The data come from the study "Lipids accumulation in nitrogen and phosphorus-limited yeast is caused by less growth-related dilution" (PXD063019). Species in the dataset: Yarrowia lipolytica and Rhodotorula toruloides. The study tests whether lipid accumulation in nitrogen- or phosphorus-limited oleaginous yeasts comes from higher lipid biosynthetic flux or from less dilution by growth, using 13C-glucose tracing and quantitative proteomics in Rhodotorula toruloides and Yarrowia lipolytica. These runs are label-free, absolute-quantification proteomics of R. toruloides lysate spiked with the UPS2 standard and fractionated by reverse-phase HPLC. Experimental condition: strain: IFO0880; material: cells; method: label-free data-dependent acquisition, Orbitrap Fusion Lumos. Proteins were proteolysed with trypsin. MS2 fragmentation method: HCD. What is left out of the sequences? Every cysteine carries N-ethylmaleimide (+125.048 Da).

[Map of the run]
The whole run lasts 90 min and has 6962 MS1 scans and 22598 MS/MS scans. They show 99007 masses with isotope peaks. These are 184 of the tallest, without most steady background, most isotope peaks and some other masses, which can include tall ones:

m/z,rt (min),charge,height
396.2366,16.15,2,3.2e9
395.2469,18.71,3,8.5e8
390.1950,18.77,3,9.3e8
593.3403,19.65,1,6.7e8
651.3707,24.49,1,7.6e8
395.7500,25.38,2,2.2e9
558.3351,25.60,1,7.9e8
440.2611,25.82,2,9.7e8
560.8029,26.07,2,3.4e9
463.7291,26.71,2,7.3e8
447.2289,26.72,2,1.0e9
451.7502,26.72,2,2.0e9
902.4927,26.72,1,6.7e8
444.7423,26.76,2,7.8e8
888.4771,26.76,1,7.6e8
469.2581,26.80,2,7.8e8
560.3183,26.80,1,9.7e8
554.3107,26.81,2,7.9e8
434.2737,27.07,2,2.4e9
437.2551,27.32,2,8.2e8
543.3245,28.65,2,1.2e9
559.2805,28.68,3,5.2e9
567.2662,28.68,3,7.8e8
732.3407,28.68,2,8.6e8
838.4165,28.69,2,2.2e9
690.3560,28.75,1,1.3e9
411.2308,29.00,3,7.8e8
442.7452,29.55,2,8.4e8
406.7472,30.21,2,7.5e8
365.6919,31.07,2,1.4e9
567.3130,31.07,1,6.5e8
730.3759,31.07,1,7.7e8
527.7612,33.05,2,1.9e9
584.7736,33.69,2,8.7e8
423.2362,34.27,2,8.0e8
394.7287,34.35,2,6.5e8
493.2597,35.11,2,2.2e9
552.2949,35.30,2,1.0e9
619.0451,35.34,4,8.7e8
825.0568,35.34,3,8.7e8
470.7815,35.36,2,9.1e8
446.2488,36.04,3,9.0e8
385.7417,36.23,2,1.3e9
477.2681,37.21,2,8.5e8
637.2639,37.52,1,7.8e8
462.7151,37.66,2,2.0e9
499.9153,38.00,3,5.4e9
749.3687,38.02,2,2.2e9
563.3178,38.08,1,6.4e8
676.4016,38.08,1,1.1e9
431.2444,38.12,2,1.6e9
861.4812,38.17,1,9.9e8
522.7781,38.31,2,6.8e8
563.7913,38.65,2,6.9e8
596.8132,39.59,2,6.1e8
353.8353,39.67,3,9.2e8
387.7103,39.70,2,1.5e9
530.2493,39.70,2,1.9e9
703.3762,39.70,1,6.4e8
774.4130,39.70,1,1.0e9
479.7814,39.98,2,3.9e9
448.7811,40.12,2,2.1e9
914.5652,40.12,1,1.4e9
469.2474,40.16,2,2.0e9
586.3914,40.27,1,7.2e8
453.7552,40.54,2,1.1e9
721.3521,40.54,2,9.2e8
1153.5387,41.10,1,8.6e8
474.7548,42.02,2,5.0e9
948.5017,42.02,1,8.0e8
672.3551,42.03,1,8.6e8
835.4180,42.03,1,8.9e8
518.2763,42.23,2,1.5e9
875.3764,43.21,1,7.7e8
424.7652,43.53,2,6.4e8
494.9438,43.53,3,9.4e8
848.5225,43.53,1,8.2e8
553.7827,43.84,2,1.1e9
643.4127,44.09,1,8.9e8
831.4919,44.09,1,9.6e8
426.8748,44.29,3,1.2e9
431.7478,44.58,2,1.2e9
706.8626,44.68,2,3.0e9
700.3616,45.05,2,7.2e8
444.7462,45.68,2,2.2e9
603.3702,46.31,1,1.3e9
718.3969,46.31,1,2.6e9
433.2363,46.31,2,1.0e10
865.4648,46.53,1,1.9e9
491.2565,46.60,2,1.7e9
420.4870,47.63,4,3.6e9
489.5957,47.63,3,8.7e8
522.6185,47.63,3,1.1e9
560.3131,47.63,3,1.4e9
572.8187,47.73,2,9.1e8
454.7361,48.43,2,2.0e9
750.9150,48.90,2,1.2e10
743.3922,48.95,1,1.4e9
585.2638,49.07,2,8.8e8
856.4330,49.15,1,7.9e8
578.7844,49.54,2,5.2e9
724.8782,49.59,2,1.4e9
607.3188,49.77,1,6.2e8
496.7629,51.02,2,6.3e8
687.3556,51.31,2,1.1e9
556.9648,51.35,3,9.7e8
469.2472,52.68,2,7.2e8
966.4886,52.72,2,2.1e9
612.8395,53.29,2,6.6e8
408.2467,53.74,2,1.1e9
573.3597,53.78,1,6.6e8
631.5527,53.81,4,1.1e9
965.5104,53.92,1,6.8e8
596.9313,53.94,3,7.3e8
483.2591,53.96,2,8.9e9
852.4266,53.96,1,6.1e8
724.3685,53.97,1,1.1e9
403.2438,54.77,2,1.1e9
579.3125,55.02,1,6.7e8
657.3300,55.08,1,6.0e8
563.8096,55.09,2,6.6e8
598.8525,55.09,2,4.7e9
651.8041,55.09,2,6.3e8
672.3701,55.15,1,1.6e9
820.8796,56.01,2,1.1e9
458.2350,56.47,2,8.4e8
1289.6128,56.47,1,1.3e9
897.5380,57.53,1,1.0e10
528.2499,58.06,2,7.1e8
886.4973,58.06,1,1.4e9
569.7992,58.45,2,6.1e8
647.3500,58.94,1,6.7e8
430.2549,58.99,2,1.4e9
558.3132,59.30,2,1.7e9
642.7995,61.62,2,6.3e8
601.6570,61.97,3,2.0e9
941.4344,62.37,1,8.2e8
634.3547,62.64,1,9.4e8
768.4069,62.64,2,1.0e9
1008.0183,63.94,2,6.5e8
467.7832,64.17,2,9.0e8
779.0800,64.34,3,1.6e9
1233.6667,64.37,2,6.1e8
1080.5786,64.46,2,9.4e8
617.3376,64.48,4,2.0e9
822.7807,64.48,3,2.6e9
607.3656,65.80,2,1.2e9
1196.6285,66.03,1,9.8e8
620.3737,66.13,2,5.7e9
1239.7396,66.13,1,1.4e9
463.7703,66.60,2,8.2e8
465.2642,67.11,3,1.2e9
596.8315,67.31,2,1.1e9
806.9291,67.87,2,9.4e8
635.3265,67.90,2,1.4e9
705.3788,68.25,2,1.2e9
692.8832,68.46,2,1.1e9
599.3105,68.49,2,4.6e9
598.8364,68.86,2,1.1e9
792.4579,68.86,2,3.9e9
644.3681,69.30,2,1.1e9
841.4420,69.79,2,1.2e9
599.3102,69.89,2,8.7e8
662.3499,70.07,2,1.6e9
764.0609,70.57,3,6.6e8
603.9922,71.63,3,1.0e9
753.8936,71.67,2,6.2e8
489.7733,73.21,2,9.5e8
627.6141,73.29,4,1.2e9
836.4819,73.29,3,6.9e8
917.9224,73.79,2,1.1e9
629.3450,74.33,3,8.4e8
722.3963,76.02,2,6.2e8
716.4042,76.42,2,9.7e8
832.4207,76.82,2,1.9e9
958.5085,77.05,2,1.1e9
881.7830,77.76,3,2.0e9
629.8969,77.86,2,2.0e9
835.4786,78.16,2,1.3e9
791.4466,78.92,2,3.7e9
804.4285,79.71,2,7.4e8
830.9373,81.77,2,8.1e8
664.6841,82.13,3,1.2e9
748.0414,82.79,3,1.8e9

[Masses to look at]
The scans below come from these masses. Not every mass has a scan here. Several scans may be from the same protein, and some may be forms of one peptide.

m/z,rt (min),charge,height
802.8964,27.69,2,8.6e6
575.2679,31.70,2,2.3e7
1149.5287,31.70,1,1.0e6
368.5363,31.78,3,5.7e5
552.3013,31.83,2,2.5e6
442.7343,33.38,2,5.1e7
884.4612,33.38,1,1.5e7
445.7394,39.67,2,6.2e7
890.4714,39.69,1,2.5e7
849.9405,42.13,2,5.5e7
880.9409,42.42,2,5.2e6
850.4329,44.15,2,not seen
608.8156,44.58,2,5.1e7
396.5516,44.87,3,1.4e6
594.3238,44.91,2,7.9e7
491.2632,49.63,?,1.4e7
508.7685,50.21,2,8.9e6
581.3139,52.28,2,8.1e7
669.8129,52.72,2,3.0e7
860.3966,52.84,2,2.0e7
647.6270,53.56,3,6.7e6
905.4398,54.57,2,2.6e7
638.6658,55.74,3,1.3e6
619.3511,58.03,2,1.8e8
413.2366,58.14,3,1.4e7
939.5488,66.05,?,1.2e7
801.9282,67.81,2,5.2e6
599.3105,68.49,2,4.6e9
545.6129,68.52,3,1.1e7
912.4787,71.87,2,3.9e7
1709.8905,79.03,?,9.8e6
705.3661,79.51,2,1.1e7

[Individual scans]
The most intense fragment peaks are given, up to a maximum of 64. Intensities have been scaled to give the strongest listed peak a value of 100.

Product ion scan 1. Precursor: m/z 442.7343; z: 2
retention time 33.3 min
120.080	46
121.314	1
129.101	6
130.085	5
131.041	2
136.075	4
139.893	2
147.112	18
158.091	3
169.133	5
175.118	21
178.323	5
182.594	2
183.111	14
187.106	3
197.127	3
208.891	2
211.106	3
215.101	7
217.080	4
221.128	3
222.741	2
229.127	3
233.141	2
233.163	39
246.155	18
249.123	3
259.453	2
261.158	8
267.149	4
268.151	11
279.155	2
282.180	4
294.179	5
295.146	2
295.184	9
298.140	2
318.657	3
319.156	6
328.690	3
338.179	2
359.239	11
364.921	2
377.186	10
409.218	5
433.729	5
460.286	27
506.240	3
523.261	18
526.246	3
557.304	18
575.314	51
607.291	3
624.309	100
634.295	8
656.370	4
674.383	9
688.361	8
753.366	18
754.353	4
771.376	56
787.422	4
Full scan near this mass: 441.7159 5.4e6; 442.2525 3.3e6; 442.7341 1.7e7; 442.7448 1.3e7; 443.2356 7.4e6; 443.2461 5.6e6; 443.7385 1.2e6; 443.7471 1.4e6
First choice: IFTNAYR
Confidence: 0.95
From: NADH dehydrogenase [ubiquinone] flavoprotein 1, mitochondrial (Rt10032_c05g2190, A0A511KCS3)
Peak identities: 175.118 y1 +R, 338.179 y2 +Y, 409.218 y3 +A, 523.261 y4 +N, 624.309 y5 +T, 771.376 y6 +F, 261.158 b2 +IF, 158.091 y1-NH3, 506.240 y4-NH3, 607.291 y5-NH3, 753.366 y6-H2O, 754.353 y6-NH3, 377.186 y6-H2O²⁺, 233.163 a2, 433.729 prec-H2O²⁺, 221.128 FT-CO internal, 249.123 FT internal, 120.080 Imm-F, 136.075 Imm-Y

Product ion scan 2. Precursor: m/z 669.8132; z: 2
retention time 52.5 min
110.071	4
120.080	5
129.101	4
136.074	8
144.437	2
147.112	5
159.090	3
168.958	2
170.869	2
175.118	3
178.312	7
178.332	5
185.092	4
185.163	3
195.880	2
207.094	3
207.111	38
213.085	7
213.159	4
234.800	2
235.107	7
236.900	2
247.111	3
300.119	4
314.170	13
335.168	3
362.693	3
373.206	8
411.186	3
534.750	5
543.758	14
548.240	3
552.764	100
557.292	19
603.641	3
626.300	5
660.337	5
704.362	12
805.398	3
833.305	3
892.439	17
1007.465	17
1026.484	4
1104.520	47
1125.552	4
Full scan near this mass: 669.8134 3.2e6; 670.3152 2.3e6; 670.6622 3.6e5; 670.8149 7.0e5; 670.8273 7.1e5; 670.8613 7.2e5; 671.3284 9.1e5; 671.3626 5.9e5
First choice: SFPDSTFPSPEK
Confidence: 0.99
From: Protein farnesyltransferase/geranylgeranyltransferase type-1 subunit alpha (FGENESH: predicted gene_2.132, A0A0K3C8X1)
Peak identities: 147.112 y1 +K, 373.206 y3 +PE, 557.292 y5 +PS, 704.362 y6 +F, 805.398 y7 +T, 892.439 y8 +S, 1007.465 y9 +D, 1104.520 y10 +P, 552.764 y10²⁺, 626.300 y11²⁺ +F, 235.107 b2 +SF, 129.101 y1-H2O, 543.758 y10-H2O²⁺, 207.111 a2, 185.092 PS internal, 213.085 PD internal, 300.119 PDS internal, 411.186 PSPE internal, 120.080 Imm-F

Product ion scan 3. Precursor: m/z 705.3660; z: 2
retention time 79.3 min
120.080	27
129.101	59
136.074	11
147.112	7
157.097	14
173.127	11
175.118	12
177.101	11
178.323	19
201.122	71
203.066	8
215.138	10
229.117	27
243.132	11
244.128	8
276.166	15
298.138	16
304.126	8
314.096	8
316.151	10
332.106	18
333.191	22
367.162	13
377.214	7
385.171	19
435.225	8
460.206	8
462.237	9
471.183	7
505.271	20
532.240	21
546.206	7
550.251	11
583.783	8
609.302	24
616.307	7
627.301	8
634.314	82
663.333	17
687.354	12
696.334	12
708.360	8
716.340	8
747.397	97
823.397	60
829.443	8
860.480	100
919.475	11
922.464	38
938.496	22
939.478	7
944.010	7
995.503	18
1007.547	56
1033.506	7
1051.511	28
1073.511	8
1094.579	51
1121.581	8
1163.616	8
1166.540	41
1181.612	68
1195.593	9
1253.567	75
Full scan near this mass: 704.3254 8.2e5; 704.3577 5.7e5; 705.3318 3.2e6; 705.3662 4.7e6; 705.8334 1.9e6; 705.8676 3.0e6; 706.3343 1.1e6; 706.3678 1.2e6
First choice: DLSSFLIEQTTR
Confidence: 0.99
From: JmjC domain-containing histone demethylation protein 1 (RHTO0S_06e00386g, A0A061AUH2)
Peak identities: 175.118 y1 +R, 276.166 y2 +T, 377.214 y3 +T, 505.271 y4 +Q, 634.314 y5 +E, 747.397 y6 +I, 860.480 y7 +L, 1007.547 y8 +F, 1094.579 y9 +S, 1181.612 y10 +S, 229.117 b2 +DL, 316.151 b3 +S, 550.251 b5 +SF, 663.333 b6 +L, 616.307 y5-H2O, 298.138 b3-H2O, 385.171 b4-H2O, 532.240 b5-H2O, 201.122 a2, 215.138 IE-CO internal, 243.132 IE internal, 435.225 LSSF internal, 460.206 EQTT internal, 120.080 Imm-F
Probable second peptide in the scan: GVSDEVDVFEWK (2+), giving 147.112 y1, 157.097 b2, 244.128 b3, 333.191 y2, 609.302 y4, 823.397 y6, 922.464 y7, 1051.511 y8, 1166.540 y9, 1253.567 y10

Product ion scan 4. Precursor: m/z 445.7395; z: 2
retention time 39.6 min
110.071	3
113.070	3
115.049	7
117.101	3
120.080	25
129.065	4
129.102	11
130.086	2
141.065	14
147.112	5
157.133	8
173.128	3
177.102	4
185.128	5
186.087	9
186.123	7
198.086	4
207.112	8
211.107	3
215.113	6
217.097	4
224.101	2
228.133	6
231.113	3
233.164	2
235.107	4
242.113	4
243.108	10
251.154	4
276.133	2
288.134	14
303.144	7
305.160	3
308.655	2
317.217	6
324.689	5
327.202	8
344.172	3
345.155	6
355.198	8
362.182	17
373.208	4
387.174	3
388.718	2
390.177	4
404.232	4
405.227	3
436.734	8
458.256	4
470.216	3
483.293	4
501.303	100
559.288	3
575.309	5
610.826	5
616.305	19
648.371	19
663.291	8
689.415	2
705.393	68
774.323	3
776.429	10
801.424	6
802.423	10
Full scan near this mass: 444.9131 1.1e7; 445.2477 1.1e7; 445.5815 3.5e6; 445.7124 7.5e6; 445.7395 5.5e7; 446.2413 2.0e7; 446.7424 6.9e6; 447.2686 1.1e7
First choice: GGAGFPSGLK
Confidence: 0.99
From: NADH dehydrogenase [ubiquinone] flavoprotein 1, mitochondrial (Rt10032_c05g2190, A0A511KCS3)
Peak identities: 147.112 y1 +K, 317.217 y3 +GL, 501.303 y5 +PS, 251.154 y5²⁺, 648.371 y6 +F, 324.689 y6²⁺, 705.393 y7 +G, 776.429 y8 +A, 388.718 y8²⁺, 115.049 b2 +GG, 186.087 b3 +A, 243.108 b4 +G, 390.177 b5 +F, 129.102 y1-H2O, 130.086 y1-NH3, 483.293 y5-H2O, 215.113 a4, 362.182 a5, 436.734 prec-H2O²⁺, 129.065 GA internal, 224.101 PSG-H2O internal, 242.113 PSG internal, 276.133 AGF internal, 355.198 PSGL internal, 120.080 Imm-F

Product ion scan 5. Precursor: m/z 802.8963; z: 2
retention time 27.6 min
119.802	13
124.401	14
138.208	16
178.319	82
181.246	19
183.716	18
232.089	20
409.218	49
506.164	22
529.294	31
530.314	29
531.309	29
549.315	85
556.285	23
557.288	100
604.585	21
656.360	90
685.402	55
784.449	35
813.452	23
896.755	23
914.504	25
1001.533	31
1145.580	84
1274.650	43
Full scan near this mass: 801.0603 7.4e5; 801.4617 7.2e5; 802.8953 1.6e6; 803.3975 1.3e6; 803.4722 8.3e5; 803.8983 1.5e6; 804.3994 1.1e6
First choice: SGSVEGSSTQGSPVVAR
Confidence: 0.90
From: Threonine/serine exporter-like N-terminal domain-containing protein (AAT19DRAFT_8591, A0A2T0AHQ1)
Peak identities: 685.402 y7, 813.452 y8 +Q, 914.504 y9 +T, 1001.533 y10 +S, 1145.580 y12 +GS, 1274.650 y13 +E, 232.089 b3 +SGS

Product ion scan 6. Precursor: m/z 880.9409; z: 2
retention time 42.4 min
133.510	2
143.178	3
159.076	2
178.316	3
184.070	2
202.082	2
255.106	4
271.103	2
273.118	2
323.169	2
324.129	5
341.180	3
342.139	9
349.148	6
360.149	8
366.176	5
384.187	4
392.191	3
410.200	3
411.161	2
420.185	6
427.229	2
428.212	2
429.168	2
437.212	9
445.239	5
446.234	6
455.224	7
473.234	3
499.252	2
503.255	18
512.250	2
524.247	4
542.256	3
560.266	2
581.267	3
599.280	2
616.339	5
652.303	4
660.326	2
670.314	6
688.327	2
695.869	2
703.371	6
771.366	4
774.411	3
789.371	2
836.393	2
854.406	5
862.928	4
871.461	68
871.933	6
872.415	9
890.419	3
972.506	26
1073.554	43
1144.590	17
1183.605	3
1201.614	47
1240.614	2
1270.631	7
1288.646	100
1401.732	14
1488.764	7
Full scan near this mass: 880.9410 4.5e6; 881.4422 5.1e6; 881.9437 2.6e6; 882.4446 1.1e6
First choice: GGSASISGATTPASLGPSSR
Confidence: 0.99
From: Threonine/serine exporter-like N-terminal domain-containing protein (AAT19DRAFT_8591, A0A2T0AHQ1)
Peak identities: 446.234 y4, 503.255 y5 +G, 616.339 y6 +L, 703.371 y7 +S, 774.411 y8 +A, 871.461 y9 +P, 972.506 y10 +T, 1073.554 y11 +T, 1144.590 y12 +A, 1201.614 y13 +G, 1288.646 y14 +S, 1401.732 y15 +I, 1488.764 y16 +S, 202.082 b3 +GGS, 273.118 b4 +A, 360.149 b5 +S, 473.234 b6 +I, 560.266 b7 +S, 688.327 b9 +GA, 789.371 b10 +T, 890.419 b11 +T, 1183.605 y13-H2O, 1270.631 y14-H2O, 184.070 b3-H2O, 255.106 b4-H2O, 342.139 b5-H2O, 455.224 b6-H2O, 542.256 b7-H2O, 599.280 b8-H2O, 670.314 b9-H2O, 771.366 b10-H2O, 1240.614 b15-H2O, 445.239 a6, 660.326 a9, 871.933 prec-H2O²⁺, 159.076 SA internal

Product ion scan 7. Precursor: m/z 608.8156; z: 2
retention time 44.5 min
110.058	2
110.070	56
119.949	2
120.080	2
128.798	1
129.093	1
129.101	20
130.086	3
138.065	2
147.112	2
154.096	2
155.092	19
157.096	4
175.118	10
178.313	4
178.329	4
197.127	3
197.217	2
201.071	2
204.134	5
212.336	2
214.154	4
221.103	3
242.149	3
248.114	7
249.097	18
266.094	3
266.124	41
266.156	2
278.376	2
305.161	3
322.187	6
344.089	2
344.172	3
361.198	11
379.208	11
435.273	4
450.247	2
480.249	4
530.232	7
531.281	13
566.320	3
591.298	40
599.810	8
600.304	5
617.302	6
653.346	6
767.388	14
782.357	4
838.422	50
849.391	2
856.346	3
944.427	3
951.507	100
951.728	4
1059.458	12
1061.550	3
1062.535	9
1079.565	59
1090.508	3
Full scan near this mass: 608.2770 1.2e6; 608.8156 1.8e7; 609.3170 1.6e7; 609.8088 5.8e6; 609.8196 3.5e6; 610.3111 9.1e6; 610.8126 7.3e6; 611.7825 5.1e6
First choice: HQIANSMLFR
Confidence: 0.99
From: deoxyhypusine synthase (FGENESH: predicted gene_12.117, A0A0K3CSD5)
Peak identities: 175.118 y1 +R, 322.187 y2 +F, 435.273 y3 +L, 566.320 y4 +M, 653.346 y5 +S, 767.388 y6 +N, 838.422 y7 +A, 951.507 y8 +I, 1079.565 y9 +Q, 266.124 b2 +HQ, 379.208 b3 +I, 450.247 b4 +A, 782.357 b7 +NSM, 305.161 y2-NH3, 1061.550 y9-H2O, 1062.535 y9-NH3, 531.281 y9-H2O²⁺, 248.114 b2-H2O, 249.097 b2-NH3, 361.198 b3-H2O, 599.810 prec-H2O²⁺, 600.304 prec-NH3²⁺, 214.154 QI-CO internal, 242.149 QI internal, 110.070 Imm-H, 120.080 Imm-F

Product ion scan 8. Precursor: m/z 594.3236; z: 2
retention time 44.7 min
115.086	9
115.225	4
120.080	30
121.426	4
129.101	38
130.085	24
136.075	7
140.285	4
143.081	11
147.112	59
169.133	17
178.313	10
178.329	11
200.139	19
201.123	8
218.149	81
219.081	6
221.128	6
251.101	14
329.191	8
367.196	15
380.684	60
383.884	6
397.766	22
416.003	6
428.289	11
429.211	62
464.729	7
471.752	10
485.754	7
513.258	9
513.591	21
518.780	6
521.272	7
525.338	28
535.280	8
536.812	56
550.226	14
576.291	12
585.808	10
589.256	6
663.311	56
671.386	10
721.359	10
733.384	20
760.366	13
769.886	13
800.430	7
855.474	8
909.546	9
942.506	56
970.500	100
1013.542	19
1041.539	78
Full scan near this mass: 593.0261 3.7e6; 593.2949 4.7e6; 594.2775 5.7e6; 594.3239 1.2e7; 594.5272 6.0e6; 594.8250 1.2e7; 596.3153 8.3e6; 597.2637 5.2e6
First choice: DYDRLPPIAK
Confidence: 0.99
From: Saccharopine dehydrogenase NADP binding domain-containing protein (FGENESH: predicted gene_9.234, A0A0K3CK17)
Peak identities: 147.112 y1 +K, 218.149 y2 +A, 428.289 y4 +PI, 525.338 y5 +P, 397.766 y7²⁺ +RL, 909.546 y8 +D, 536.812 y9²⁺ +Y, 550.226 b4, 663.311 b5 +L, 760.366 b6 +P, 380.684 b6²⁺, 429.211 b7²⁺ +P, 970.500 b8 +I, 485.754 b8²⁺, 1041.539 b9 +A, 521.272 b9²⁺, 129.101 y1-H2O, 130.085 y1-NH3, 200.139 y2-H2O, 201.123 y2-NH3, 251.101 a2, 942.506 a8, 1013.542 a9, 585.808 prec-NH3²⁺, 136.075 Imm-Y

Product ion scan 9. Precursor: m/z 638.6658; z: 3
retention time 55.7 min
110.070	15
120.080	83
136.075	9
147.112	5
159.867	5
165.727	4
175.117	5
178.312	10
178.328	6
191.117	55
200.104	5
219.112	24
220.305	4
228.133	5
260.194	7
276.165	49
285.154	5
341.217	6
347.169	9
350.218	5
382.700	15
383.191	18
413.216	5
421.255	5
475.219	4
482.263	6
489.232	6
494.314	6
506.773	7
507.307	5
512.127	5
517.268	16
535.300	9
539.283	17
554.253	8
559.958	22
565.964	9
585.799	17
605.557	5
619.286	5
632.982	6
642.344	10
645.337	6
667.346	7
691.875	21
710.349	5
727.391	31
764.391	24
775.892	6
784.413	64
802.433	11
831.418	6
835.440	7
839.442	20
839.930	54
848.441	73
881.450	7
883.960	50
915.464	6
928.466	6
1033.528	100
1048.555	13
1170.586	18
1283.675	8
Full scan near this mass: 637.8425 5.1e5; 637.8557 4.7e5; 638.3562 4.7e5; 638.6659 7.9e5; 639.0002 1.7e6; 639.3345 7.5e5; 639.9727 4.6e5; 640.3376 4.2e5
First choice: FAQNAVLHPTAPLYDTR
Confidence: 0.99
From: Mitochondrial Rho GTPase 1 (Rt10032_c13g5181, A0A511KNR1)
Peak identities: 175.117 y1 +R, 276.165 y2 +T, 554.253 y4 +YD, 667.346 y5 +L, 764.391 y6 +P, 382.700 y6²⁺, 835.440 y7 +A, 1033.528 y9 +PT, 517.268 y9²⁺, 1170.586 y10 +H, 585.799 y10²⁺, 1283.675 y11 +L, 642.344 y11²⁺, 691.875 y12²⁺ +V, 727.391 y13²⁺ +A, 784.413 y14²⁺ +N, 848.441 y15²⁺ +Q, 565.964 y15³⁺, 883.960 y16²⁺ +A, 219.112 b2 +FA, 347.169 b3 +Q, 881.450 b8, 775.892 y14-NH3²⁺, 839.442 y15-H2O²⁺, 839.930 y15-NH3²⁺, 191.117 a2, 632.982 prec-NH3³⁺, 200.104 AQ internal, 285.154 NAV internal, 350.218 VLH internal, 413.216 QNAV internal, 421.255 AVLH internal, 489.232 PLYD internal, 110.070 Imm-H, 120.080 Imm-F, 136.075 Imm-Y

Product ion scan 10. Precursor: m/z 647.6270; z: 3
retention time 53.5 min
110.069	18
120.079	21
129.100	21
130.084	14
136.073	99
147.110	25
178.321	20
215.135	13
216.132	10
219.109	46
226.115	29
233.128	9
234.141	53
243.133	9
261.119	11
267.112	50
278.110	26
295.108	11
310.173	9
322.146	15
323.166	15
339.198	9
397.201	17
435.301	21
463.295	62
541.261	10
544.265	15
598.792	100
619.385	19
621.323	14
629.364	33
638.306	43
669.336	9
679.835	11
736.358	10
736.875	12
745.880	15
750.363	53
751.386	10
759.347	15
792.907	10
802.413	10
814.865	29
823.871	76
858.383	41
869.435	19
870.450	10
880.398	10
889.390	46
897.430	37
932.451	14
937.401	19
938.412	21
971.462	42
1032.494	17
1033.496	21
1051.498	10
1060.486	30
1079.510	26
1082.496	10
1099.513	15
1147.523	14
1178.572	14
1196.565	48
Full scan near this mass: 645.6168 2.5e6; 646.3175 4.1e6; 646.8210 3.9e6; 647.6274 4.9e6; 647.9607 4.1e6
First choice: FM[Oxidation]ESDHVEQAIQEAYK
Confidence: 0.80
From: NADH dehydrogenase [ubiquinone] flavoprotein 1, mitochondrial (Rt10032_c05g2190, A0A511KCS3), if the peptide is right
Peak identities: 147.110 y1 +K, 310.173 y2 +Y, 638.306 y5 +QEA, 751.386 y6 +I, 1079.510 y9 +EQA, 1178.572 y10 +V, 759.347 y13²⁺ +SDH, 823.871 y14²⁺ +E, 295.108 b2 +FM[Oxidation], 129.100 y1-H2O, 130.084 y1-NH3, 814.865 y14-H2O²⁺, 267.112 a2, 110.069 Imm-H, 120.079 Imm-F, 136.073 Imm-Y

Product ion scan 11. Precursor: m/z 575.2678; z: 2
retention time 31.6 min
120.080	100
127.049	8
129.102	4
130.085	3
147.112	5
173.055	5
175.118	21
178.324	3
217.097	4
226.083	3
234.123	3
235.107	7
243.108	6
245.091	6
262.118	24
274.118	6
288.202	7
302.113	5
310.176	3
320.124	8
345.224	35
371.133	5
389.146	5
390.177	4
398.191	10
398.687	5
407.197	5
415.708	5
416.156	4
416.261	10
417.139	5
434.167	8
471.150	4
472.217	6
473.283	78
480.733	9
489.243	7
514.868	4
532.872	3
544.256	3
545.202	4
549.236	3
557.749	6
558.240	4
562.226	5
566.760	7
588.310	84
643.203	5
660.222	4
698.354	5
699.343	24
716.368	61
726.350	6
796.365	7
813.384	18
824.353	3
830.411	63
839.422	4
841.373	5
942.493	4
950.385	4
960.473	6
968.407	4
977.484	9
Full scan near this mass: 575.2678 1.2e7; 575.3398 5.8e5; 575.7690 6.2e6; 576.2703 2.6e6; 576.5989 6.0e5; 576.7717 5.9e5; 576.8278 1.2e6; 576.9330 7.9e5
First choice: GDFNQDGAGLR
Confidence: 0.99
From: deoxyhypusine synthase (FGENESH: predicted gene_12.117, A0A0K3CSD5)
Peak identities: 175.118 y1 +R, 288.202 y2 +L, 345.224 y3 +G, 416.261 y4 +A, 473.283 y5 +G, 588.310 y6 +D, 716.368 y7 +Q, 830.411 y8 +N, 415.708 y8²⁺, 977.484 y9 +F, 489.243 y9²⁺, 173.055 b2 +GD, 320.124 b3 +F, 434.167 b4 +N, 562.226 b5 +Q, 698.354 y7-H2O, 699.343 y7-NH3, 813.384 y8-NH3, 407.197 y8-NH3²⁺, 480.733 y9-NH3²⁺, 302.113 b3-H2O, 416.156 b4-H2O, 417.139 b4-NH3, 545.202 b5-NH3, 660.222 b6-NH3, 566.760 prec-NH3²⁺, 234.123 FN-CO internal, 243.108 NQ internal, 262.118 FN internal, 390.177 FNQ internal, 120.080 Imm-F

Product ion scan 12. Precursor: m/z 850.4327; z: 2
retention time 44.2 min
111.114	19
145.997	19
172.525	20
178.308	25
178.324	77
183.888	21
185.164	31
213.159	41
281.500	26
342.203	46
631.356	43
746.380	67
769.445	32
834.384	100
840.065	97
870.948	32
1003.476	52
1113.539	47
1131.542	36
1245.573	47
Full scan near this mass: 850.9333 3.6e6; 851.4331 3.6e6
First choice: VLELNQEQN[Deamidated]GSAIQR
Confidence: 0.99
From: Glutaredoxin (FGENESH: predicted gene_9.248, A0A0K3CPC6)
Peak identities: 631.356 y6, 746.380 y7 +N[Deamidated], 1003.476 y9 +EQ, 1131.542 y10 +Q, 1245.573 y11 +N, 213.159 b2 +VL, 342.203 b3 +E, 1113.539 y10-H2O, 185.164 a2

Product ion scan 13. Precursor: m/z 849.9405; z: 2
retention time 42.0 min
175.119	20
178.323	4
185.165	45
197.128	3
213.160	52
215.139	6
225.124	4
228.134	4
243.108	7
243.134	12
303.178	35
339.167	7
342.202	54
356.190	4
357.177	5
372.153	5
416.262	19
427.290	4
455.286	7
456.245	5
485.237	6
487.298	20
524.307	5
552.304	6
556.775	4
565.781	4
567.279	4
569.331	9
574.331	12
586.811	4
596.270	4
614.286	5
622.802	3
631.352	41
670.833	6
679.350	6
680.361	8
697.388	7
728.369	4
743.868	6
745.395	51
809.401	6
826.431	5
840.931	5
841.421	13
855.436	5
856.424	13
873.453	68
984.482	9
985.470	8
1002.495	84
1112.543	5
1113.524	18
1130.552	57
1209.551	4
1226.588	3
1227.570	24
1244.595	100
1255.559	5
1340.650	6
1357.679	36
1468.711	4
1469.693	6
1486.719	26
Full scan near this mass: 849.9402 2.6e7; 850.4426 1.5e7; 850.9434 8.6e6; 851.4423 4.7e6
Relative to scan 12, the neutral mass is about 0.98 Da lighter. Shared peaks include that scan's b2, b3 and y6. Moved by the same mass: that scan's y7 to 745.395, y9 to 1002.495, y10 to 1130.552, y11 to 1244.595.
First choice: VLELNQEQNGSAIQR
Confidence: 0.99
From: Glutaredoxin (FGENESH: predicted gene_9.248, A0A0K3CPC6)
Peak identities: 175.119 y1 +R, 303.178 y2 +Q, 416.262 y3 +I, 487.298 y4 +A, 574.331 y5 +S, 631.352 y6 +G, 745.395 y7 +N, 873.453 y8 +Q, 1002.495 y9 +E, 1130.552 y10 +Q, 565.781 y10²⁺, 1244.595 y11 +N, 622.802 y11²⁺, 1357.679 y12 +L, 679.350 y12²⁺, 1486.719 y13 +E, 743.868 y13²⁺, 213.160 b2 +VL, 342.202 b3 +E, 455.286 b4 +L, 569.331 b5 +N, 697.388 b6 +Q, 826.431 b7 +E, 728.369 y7-NH3, 855.436 y8-H2O, 856.424 y8-NH3, 984.482 y9-H2O, 985.470 y9-NH3, 1112.543 y10-H2O, 1113.524 y10-NH3, 556.775 y10-H2O²⁺, 1226.588 y11-H2O, 1227.570 y11-NH3, 614.286 y11-NH3²⁺, 1340.650 y12-NH3, 670.833 y12-NH3²⁺, 1468.711 y13-H2O, 1469.693 y13-NH3, 552.304 b5-NH3, 680.361 b6-NH3, 809.401 b7-NH3, 185.165 a2, 427.290 a4, 840.931 prec-H2O²⁺, 841.421 prec-NH3²⁺, 215.139 LE-CO internal, 225.124 LE-H2O internal, 228.134 LN internal, 243.108 NQ internal, 243.134 LE internal, 339.167 ELN-H2O internal, 356.190 LNQ internal, 357.177 ELN internal, 372.153 NQE internal, 485.237 ELNQ internal

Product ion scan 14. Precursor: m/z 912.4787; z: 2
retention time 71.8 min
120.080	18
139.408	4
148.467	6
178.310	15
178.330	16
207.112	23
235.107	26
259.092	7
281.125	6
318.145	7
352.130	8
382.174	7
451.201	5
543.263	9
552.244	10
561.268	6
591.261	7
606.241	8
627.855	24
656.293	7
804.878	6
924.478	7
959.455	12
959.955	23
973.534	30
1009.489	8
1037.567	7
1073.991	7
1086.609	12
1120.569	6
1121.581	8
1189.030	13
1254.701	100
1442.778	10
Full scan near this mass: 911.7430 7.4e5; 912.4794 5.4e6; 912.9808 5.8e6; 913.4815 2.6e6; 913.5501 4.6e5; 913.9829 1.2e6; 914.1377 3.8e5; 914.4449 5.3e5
First choice: SFFSTPAISQEQVALAK
Confidence: 0.90
From: Glutaredoxin (FGENESH: predicted gene_9.248, A0A0K3CPC6)
Peak identities: 973.534 y9, 1086.609 y10 +I, 1254.701 y12 +PA, 627.855 y12²⁺, 1442.778 y14 +ST, 235.107 b2 +SF, 382.174 b3 +F, 552.244 b5-H2O, 207.112 a2, 120.080 Imm-F

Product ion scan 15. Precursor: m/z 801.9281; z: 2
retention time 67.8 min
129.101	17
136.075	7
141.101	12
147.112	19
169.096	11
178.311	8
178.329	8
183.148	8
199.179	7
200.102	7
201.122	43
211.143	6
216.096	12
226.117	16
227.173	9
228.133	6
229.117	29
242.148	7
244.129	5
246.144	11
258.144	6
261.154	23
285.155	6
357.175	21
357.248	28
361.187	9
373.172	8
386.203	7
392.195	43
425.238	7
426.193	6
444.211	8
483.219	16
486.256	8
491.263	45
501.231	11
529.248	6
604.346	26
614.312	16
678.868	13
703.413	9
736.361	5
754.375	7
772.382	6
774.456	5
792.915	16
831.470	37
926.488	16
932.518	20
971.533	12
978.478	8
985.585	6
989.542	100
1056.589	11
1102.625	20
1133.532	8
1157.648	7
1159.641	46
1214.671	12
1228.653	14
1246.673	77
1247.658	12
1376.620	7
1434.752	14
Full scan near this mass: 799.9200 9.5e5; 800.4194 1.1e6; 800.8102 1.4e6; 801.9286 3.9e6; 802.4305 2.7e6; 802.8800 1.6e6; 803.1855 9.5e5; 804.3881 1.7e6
First choice: DLQSGLGTGAVIVMNK
Confidence: 0.99
From: NADH dehydrogenase [ubiquinone] flavoprotein 1, mitochondrial (Rt10032_c05g2190, A0A511KCS3)
Peak identities: 147.112 y1 +K, 261.154 y2 +N, 392.195 y3 +M, 491.263 y4 +V, 604.346 y5 +I, 703.413 y6 +V, 774.456 y7 +A, 831.470 y8 +G, 932.518 y9 +T, 989.542 y10 +G, 1102.625 y11 +L, 1159.641 y12 +G, 1246.673 y13 +S, 229.117 b2 +DL, 357.175 b3 +Q, 444.211 b4 +S, 501.231 b5 +G, 614.312 b6 +L, 772.382 b8 +GT, 129.101 y1-H2O, 244.129 y2-NH3, 971.533 y10-H2O, 1228.653 y13-H2O, 678.868 y14-H2O²⁺, 426.193 b4-H2O, 483.219 b5-H2O, 754.375 b8-H2O, 201.122 a2, 792.915 prec-H2O²⁺, 216.096 QS internal, 228.133 GLG internal, 242.148 LQ internal, 258.144 SGL internal, 386.203 LQSG internal

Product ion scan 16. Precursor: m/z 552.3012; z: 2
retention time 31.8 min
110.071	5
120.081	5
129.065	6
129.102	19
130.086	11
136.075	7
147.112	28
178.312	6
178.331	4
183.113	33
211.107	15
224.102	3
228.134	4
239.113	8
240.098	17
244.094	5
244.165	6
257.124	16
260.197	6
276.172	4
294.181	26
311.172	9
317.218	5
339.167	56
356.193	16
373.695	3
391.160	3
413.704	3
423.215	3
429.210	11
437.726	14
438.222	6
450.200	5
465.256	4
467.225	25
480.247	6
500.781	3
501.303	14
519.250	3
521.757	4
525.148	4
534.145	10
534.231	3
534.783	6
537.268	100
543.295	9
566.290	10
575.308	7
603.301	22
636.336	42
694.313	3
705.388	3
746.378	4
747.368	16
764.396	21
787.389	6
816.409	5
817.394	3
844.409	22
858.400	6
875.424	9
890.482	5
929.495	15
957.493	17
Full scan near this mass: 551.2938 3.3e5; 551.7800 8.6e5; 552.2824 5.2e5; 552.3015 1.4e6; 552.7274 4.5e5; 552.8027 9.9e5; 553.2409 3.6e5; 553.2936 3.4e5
Against scan 4, this peptide measures about 213.12 Da heavier. The peaks in common include that scan's y1, y3, y5 and y7. Moved by the same mass: that scan's b5 to 603.301 (b7 here).
First choice: GRGGAGFPSGLK
Confidence: 0.99
From: NADH dehydrogenase [ubiquinone] flavoprotein 1, mitochondrial (Rt10032_c05g2190, A0A511KCS3)
Peak identities: 147.112 y1 +K, 260.197 y2 +L, 317.218 y3 +G, 501.303 y5 +PS, 705.388 y7 +GF, 890.482 y10 +GGA, 603.301 b7, 787.389 b9 +PS, 844.409 b10 +G, 957.493 b11 +L, 129.102 y1-H2O, 130.086 y1-NH3, 438.222 b6-H2O, 413.704 b10-H2O²⁺, 575.308 a7, 816.409 a10, 929.495 a11, 543.295 prec-H2O²⁺, 120.081 Imm-F

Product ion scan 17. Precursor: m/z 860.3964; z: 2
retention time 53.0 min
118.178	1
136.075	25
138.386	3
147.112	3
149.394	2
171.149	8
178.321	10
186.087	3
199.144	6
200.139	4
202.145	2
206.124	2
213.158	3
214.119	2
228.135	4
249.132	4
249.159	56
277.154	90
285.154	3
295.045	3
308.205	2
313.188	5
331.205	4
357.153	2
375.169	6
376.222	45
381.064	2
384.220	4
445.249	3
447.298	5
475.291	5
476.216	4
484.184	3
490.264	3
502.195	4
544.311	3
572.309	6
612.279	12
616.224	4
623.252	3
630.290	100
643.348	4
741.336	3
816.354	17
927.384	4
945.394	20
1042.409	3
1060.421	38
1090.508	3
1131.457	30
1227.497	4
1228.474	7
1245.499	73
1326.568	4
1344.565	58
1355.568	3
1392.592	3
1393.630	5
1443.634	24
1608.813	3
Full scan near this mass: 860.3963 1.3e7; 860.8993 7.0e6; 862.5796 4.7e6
First choice: YLVVNADEGEPGTCK
Confidence: 0.99
From: NADH dehydrogenase [ubiquinone] flavoprotein 1, mitochondrial (Rt10032_c05g2190, A0A511KCS3)
Peak identities: 147.112 y1 +K, 375.169 y2 +C, 476.216 y3 +T, 630.290 y5 +PG, 816.354 y7 +GE, 945.394 y8 +E, 1060.421 y9 +D, 1131.457 y10 +A, 1245.499 y11 +N, 623.252 y11²⁺, 1344.565 y12 +V, 1443.634 y13 +V, 277.154 b2 +YL, 376.222 b3 +V, 475.291 b4 +V, 1090.508 b10, 612.279 y5-H2O, 927.384 y8-H2O, 1042.409 y9-H2O, 1227.497 y11-H2O, 1228.474 y11-NH3, 1326.568 y12-H2O, 572.309 b5-NH3, 643.348 b6-NH3, 249.159 a2, 447.298 a4, 171.149 VV-CO internal, 186.087 NA internal, 199.144 VV internal, 213.158 LV internal, 214.119 VN internal, 285.154 VNA internal, 313.188 VVN internal, 384.220 VVNA internal, 484.184 PGTC internal, 136.075 Imm-Y

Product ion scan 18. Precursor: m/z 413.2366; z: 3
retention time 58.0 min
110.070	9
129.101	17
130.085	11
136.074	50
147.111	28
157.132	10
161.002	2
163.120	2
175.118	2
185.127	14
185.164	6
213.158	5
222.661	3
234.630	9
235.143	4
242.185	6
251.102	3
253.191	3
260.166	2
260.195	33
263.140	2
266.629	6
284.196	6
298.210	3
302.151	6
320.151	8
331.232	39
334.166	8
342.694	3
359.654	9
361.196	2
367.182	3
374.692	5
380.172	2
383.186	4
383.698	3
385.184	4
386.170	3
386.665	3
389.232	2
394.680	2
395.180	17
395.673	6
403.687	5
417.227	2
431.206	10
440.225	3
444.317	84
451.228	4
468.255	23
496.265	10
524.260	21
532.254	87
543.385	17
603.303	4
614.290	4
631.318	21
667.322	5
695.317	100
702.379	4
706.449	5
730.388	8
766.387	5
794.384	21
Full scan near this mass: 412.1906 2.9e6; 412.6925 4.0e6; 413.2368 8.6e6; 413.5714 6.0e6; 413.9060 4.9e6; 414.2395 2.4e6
First choice: M[Oxidation]RLDYVLALK
Confidence: 0.99
From: 40S ribosomal protein S9 (AAT19DRAFT_10737, A0A2S9ZZM3)
Peak identities: 147.111 y1 +K, 260.195 y2 +L, 331.232 y3 +A, 444.317 y4 +L, 222.661 y4²⁺, 543.385 y5 +V, 706.449 y6 +Y, 417.227 b3 +M[Oxidation]RL, 532.254 b4 +D, 266.629 b4²⁺, 695.317 b5 +Y, 794.384 b6 +V, 129.101 y1-H2O, 130.085 y1-NH3, 242.185 y2-H2O, 468.255 b4-CH4SO, 631.318 b5-CH4SO, 730.388 b6-CH4SO, 389.232 a3, 667.322 a5, 766.387 a6, 157.132 LA-CO internal, 185.127 LA internal, 185.164 VL-CO internal, 213.158 VL internal, 235.143 YV-CO internal, 263.140 YV internal, 284.196 VLA internal, 298.210 LAL internal, 136.074 Imm-Y

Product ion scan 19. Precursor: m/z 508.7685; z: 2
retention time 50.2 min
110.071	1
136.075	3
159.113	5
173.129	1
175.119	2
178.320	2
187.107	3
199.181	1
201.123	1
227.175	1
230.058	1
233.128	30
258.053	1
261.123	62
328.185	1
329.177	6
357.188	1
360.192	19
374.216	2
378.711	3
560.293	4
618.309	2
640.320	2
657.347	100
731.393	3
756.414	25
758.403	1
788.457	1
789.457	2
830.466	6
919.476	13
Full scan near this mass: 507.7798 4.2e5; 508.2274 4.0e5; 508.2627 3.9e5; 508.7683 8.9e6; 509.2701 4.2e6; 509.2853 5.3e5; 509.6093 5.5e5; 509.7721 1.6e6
First choice: PYVPWAQR
Confidence: 0.99
From: Protein farnesyltransferase/geranylgeranyltransferase type-1 subunit alpha (FGENESH: predicted gene_2.132, A0A0K3C8X1)
Peak identities: 175.119 y1 +R, 374.216 y3 +AQ, 560.293 y4 +W, 657.347 y5 +P, 329.177 y5²⁺, 756.414 y6 +V, 378.711 y6²⁺, 919.476 y7 +Y, 261.123 b2 +PY, 360.192 b3 +V, 357.188 y3-NH3, 640.320 y5-NH3, 233.128 a2, 136.075 Imm-Y

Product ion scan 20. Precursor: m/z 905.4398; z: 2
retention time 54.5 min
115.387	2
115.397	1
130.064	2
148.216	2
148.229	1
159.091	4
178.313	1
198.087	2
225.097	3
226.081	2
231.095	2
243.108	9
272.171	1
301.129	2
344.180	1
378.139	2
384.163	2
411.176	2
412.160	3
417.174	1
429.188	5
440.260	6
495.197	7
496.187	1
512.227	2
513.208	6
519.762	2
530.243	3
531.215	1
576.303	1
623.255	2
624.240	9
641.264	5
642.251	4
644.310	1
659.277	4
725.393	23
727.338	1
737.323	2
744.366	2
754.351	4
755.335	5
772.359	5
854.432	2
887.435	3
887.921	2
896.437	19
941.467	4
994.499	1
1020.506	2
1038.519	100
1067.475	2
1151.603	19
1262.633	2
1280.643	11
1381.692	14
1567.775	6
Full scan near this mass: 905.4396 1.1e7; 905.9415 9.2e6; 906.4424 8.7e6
First choice: QNWTELPSEPSTPAPR
Confidence: 0.99
From: Uncharacterized protein (FGENESH: predicted gene_16.13, A0A0K3CUZ8)
Peak identities: 272.171 y2 +PR, 440.260 y4 +PA, 725.393 y7 +PST, 854.432 y8 +E, 941.467 y9 +S, 1038.519 y10 +P, 519.762 y10²⁺, 1151.603 y11 +L, 576.303 y11²⁺, 1280.643 y12 +E, 1381.692 y13 +T, 1567.775 y14 +W, 243.108 b2 +QN, 429.188 b3 +W, 659.277 b5 +TE, 772.359 b6 +L, 1020.506 y10-H2O, 1262.633 y12-H2O, 225.097 b2-H2O, 226.081 b2-NH3, 411.176 b3-H2O, 412.160 b3-NH3, 512.227 b4-H2O, 513.208 b4-NH3, 641.264 b5-H2O, 642.251 b5-NH3, 754.351 b6-H2O, 755.335 b6-NH3, 1067.475 b9-H2O, 744.366 a6, 896.437 prec-H2O²⁺, 231.095 TE internal, 301.129 NW internal, 344.180 TEL internal, 417.174 WTE internal, 531.215 NWTE internal, 159.091 Imm-W

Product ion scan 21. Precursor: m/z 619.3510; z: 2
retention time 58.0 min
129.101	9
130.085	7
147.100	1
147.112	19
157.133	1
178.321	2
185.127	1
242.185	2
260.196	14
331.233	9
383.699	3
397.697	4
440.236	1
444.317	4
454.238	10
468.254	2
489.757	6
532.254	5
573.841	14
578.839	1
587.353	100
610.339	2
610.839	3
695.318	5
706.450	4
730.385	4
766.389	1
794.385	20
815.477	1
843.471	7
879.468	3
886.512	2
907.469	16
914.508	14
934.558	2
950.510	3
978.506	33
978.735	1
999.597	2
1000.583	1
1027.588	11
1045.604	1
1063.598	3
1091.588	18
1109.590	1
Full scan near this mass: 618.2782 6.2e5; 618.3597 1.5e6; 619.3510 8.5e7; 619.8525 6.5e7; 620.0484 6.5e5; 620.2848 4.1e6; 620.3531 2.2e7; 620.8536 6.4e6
Same neutral mass as scan 18, in a different charge state and at about the same time. Recurring here: that scan's b4, b5, b6, y1, y2, y3, y4 and y6.
First choice: M[Oxidation]RLDYVLALK
Confidence: 0.99
From: 40S ribosomal protein S9 (AAT19DRAFT_10737, A0A2S9ZZM3)
Peak identities: 147.112 y1 +K, 260.196 y2 +L, 331.233 y3 +A, 444.317 y4 +L, 706.450 y6 +YV, 934.558 y8 +LD, 532.254 b4, 695.318 b5 +Y, 794.385 b6 +V, 397.697 b6²⁺, 907.469 b7 +L, 454.238 b7²⁺, 978.506 b8 +A, 489.757 b8²⁺, 1091.588 b9 +L, 129.101 y1-H2O, 130.085 y1-NH3, 242.185 y2-H2O, 468.254 b4-CH4SO, 730.385 b6-CH4SO, 843.471 b7-CH4SO, 914.508 b8-CH4SO, 1027.588 b9-CH4SO, 766.389 a6, 879.468 a7, 950.510 a8, 1063.598 a9, 587.353 prec-CH4SO²⁺, 610.839 prec-NH3²⁺, 157.133 LA-CO internal, 185.127 LA internal

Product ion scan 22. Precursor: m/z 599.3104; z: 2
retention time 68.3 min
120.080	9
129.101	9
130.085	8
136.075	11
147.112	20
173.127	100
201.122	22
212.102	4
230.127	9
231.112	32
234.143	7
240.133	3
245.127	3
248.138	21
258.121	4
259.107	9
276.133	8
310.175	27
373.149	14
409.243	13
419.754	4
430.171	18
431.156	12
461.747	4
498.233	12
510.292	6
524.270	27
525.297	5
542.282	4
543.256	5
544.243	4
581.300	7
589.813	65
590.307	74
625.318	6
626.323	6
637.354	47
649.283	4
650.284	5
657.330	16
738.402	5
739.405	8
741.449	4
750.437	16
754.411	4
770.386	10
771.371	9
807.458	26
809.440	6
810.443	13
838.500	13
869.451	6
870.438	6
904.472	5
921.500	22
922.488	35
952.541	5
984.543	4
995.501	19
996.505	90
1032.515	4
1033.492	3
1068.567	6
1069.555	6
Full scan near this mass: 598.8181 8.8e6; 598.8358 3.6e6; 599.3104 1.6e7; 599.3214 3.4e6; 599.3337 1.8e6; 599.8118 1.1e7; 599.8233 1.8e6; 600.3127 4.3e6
First choice: no peptide assigned

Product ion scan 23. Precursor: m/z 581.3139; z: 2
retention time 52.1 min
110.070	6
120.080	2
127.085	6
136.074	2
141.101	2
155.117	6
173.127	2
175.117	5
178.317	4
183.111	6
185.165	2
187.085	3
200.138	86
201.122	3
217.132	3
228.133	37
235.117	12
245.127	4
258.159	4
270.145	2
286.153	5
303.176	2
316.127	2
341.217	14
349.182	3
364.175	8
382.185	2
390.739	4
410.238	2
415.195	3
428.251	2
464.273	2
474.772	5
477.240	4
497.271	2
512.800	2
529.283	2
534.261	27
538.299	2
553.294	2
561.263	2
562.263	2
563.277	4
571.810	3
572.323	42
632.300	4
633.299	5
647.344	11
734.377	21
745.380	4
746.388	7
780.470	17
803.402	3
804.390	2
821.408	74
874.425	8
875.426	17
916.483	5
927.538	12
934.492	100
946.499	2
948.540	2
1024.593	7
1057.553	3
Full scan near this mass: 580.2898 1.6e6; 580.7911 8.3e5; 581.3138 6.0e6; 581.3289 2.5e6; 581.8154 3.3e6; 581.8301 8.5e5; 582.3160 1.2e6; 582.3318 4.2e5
First choice: NILSSLGQSSR
Confidence: 0.99
From: Glutaredoxin (FGENESH: predicted gene_9.248, A0A0K3CPC6)
Peak identities: 175.117 y1 +R, 349.182 y3 +SS, 477.240 y4 +Q, 534.261 y5 +G, 647.344 y6 +L, 734.377 y7 +S, 821.408 y8 +S, 934.492 y9 +L, 228.133 b2 +NI, 341.217 b3 +L, 428.251 b4 +S, 803.402 y8-H2O, 916.483 y9-H2O, 410.238 b4-H2O, 497.271 b5-H2O, 200.138 a2, 173.127 LS-CO internal, 183.111 LS-H2O internal, 201.122 LS internal

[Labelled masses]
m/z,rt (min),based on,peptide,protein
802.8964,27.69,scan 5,SGSVEGSSTQGSPVVAR,Threonine/serine exporter-like N-terminal domain-containing protein (A0A2T0AHQ1)
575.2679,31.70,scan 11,GDFNQDGAGLR,deoxyhypusine synthase (A0A0K3CSD5)
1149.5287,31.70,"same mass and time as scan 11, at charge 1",GDFNQDGAGLR,deoxyhypusine synthase (A0A0K3CSD5)
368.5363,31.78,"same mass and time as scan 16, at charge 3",GRGGAGFPSGLK,"NADH dehydrogenase [ubiquinone] flavoprotein 1, mitochondrial (A0A511KCS3)"
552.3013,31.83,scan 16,GRGGAGFPSGLK,"NADH dehydrogenase [ubiquinone] flavoprotein 1, mitochondrial (A0A511KCS3)"
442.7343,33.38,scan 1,IFTNAYR,"NADH dehydrogenase [ubiquinone] flavoprotein 1, mitochondrial (A0A511KCS3)"
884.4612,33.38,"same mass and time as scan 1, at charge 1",IFTNAYR,"NADH dehydrogenase [ubiquinone] flavoprotein 1, mitochondrial (A0A511KCS3)"
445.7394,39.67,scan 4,GGAGFPSGLK,"NADH dehydrogenase [ubiquinone] flavoprotein 1, mitochondrial (A0A511KCS3)"
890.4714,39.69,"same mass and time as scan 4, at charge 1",GGAGFPSGLK,"NADH dehydrogenase [ubiquinone] flavoprotein 1, mitochondrial (A0A511KCS3)"
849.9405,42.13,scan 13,VLELNQEQNGSAIQR,Glutaredoxin (A0A0K3CPC6)
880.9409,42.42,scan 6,GGSASISGATTPASLGPSSR,Threonine/serine exporter-like N-terminal domain-containing protein (A0A2T0AHQ1)
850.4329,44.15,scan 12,VLELNQEQN[Deamidated]GSAIQR,Glutaredoxin (A0A0K3CPC6)
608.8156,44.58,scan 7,HQIANSMLFR,deoxyhypusine synthase (A0A0K3CSD5)
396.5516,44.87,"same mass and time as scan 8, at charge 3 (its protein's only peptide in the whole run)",DYDRLPPIAK,Saccharopine dehydrogenase NADP binding domain-containing protein (A0A0K3CK17) (rests on one peptide)
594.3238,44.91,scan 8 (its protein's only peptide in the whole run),DYDRLPPIAK,Saccharopine dehydrogenase NADP binding domain-containing protein (A0A0K3CK17) (rests on one peptide)
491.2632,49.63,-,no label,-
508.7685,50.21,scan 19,PYVPWAQR,Protein farnesyltransferase/geranylgeranyltransferase type-1 subunit alpha (A0A0K3C8X1)
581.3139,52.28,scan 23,NILSSLGQSSR,Glutaredoxin (A0A0K3CPC6)
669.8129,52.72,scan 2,SFPDSTFPSPEK,Protein farnesyltransferase/geranylgeranyltransferase type-1 subunit alpha (A0A0K3C8X1)
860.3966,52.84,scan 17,YLVVNADEGEPGTCK,"NADH dehydrogenase [ubiquinone] flavoprotein 1, mitochondrial (A0A511KCS3)"
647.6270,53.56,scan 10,FM[Oxidation]ESDHVEQAIQEAYK (uncertain),"NADH dehydrogenase [ubiquinone] flavoprotein 1, mitochondrial (A0A511KCS3), if the peptide is right"
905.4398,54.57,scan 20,QNWTELPSEPSTPAPR,Uncharacterized protein (A0A0K3CUZ8)
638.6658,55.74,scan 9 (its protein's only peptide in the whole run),FAQNAVLHPTAPLYDTR,Mitochondrial Rho GTPase 1 (A0A511KNR1) (rests on one peptide)
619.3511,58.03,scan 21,M[Oxidation]RLDYVLALK,40S ribosomal protein S9 (A0A2S9ZZM3)
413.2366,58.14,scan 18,M[Oxidation]RLDYVLALK,40S ribosomal protein S9 (A0A2S9ZZM3)
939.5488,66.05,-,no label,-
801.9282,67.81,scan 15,DLQSGLGTGAVIVMNK,"NADH dehydrogenase [ubiquinone] flavoprotein 1, mitochondrial (A0A511KCS3)"
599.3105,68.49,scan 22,no label,-
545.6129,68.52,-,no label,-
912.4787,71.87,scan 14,SFFSTPAISQEQVALAK,Glutaredoxin (A0A0K3CPC6)
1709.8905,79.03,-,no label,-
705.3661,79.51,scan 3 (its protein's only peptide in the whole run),DLSSFLIEQTTR,JmjC domain-containing histone demethylation protein 1 (A0A061AUH2) (rests on one peptide)

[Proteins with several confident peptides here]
- Scans 1, 4, 15, 16 and 17: 5 peptides of NADH dehydrogenase [ubiquinone] flavoprotein 1, mitochondrial (Rt10032_c05g2190, A0A511KCS3). These scans cover residues 56-62, 102-113, 130-144 and 362-377 of its 518 residues. Scan 10 may belong here too.
- Scans 2 and 19: 2 peptides of Protein farnesyltransferase/geranylgeranyltransferase type-1 subunit alpha (FGENESH: predicted gene_2.132, A0A0K3C8X1). These scans cover residues 10-17 and 166-177 of its 367 residues.
- Scans 5 and 6: 2 peptides of Threonine/serine exporter-like N-terminal domain-containing protein (AAT19DRAFT_8591, A0A2T0AHQ1). These scans cover residues 321-340 and 541-557 of its 1127 residues.
- Scans 7 and 11: 2 peptides of deoxyhypusine synthase (FGENESH: predicted gene_12.117, A0A0K3CSD5). These scans cover residues 145-155 and 286-295 of its 366 residues.
- Scans 12, 13, 14 and 23: 3 peptides of Glutaredoxin (FGENESH: predicted gene_9.248, A0A0K3CPC6). These scans cover residues 14-30, 79-89 and 92-106 of its 149 residues.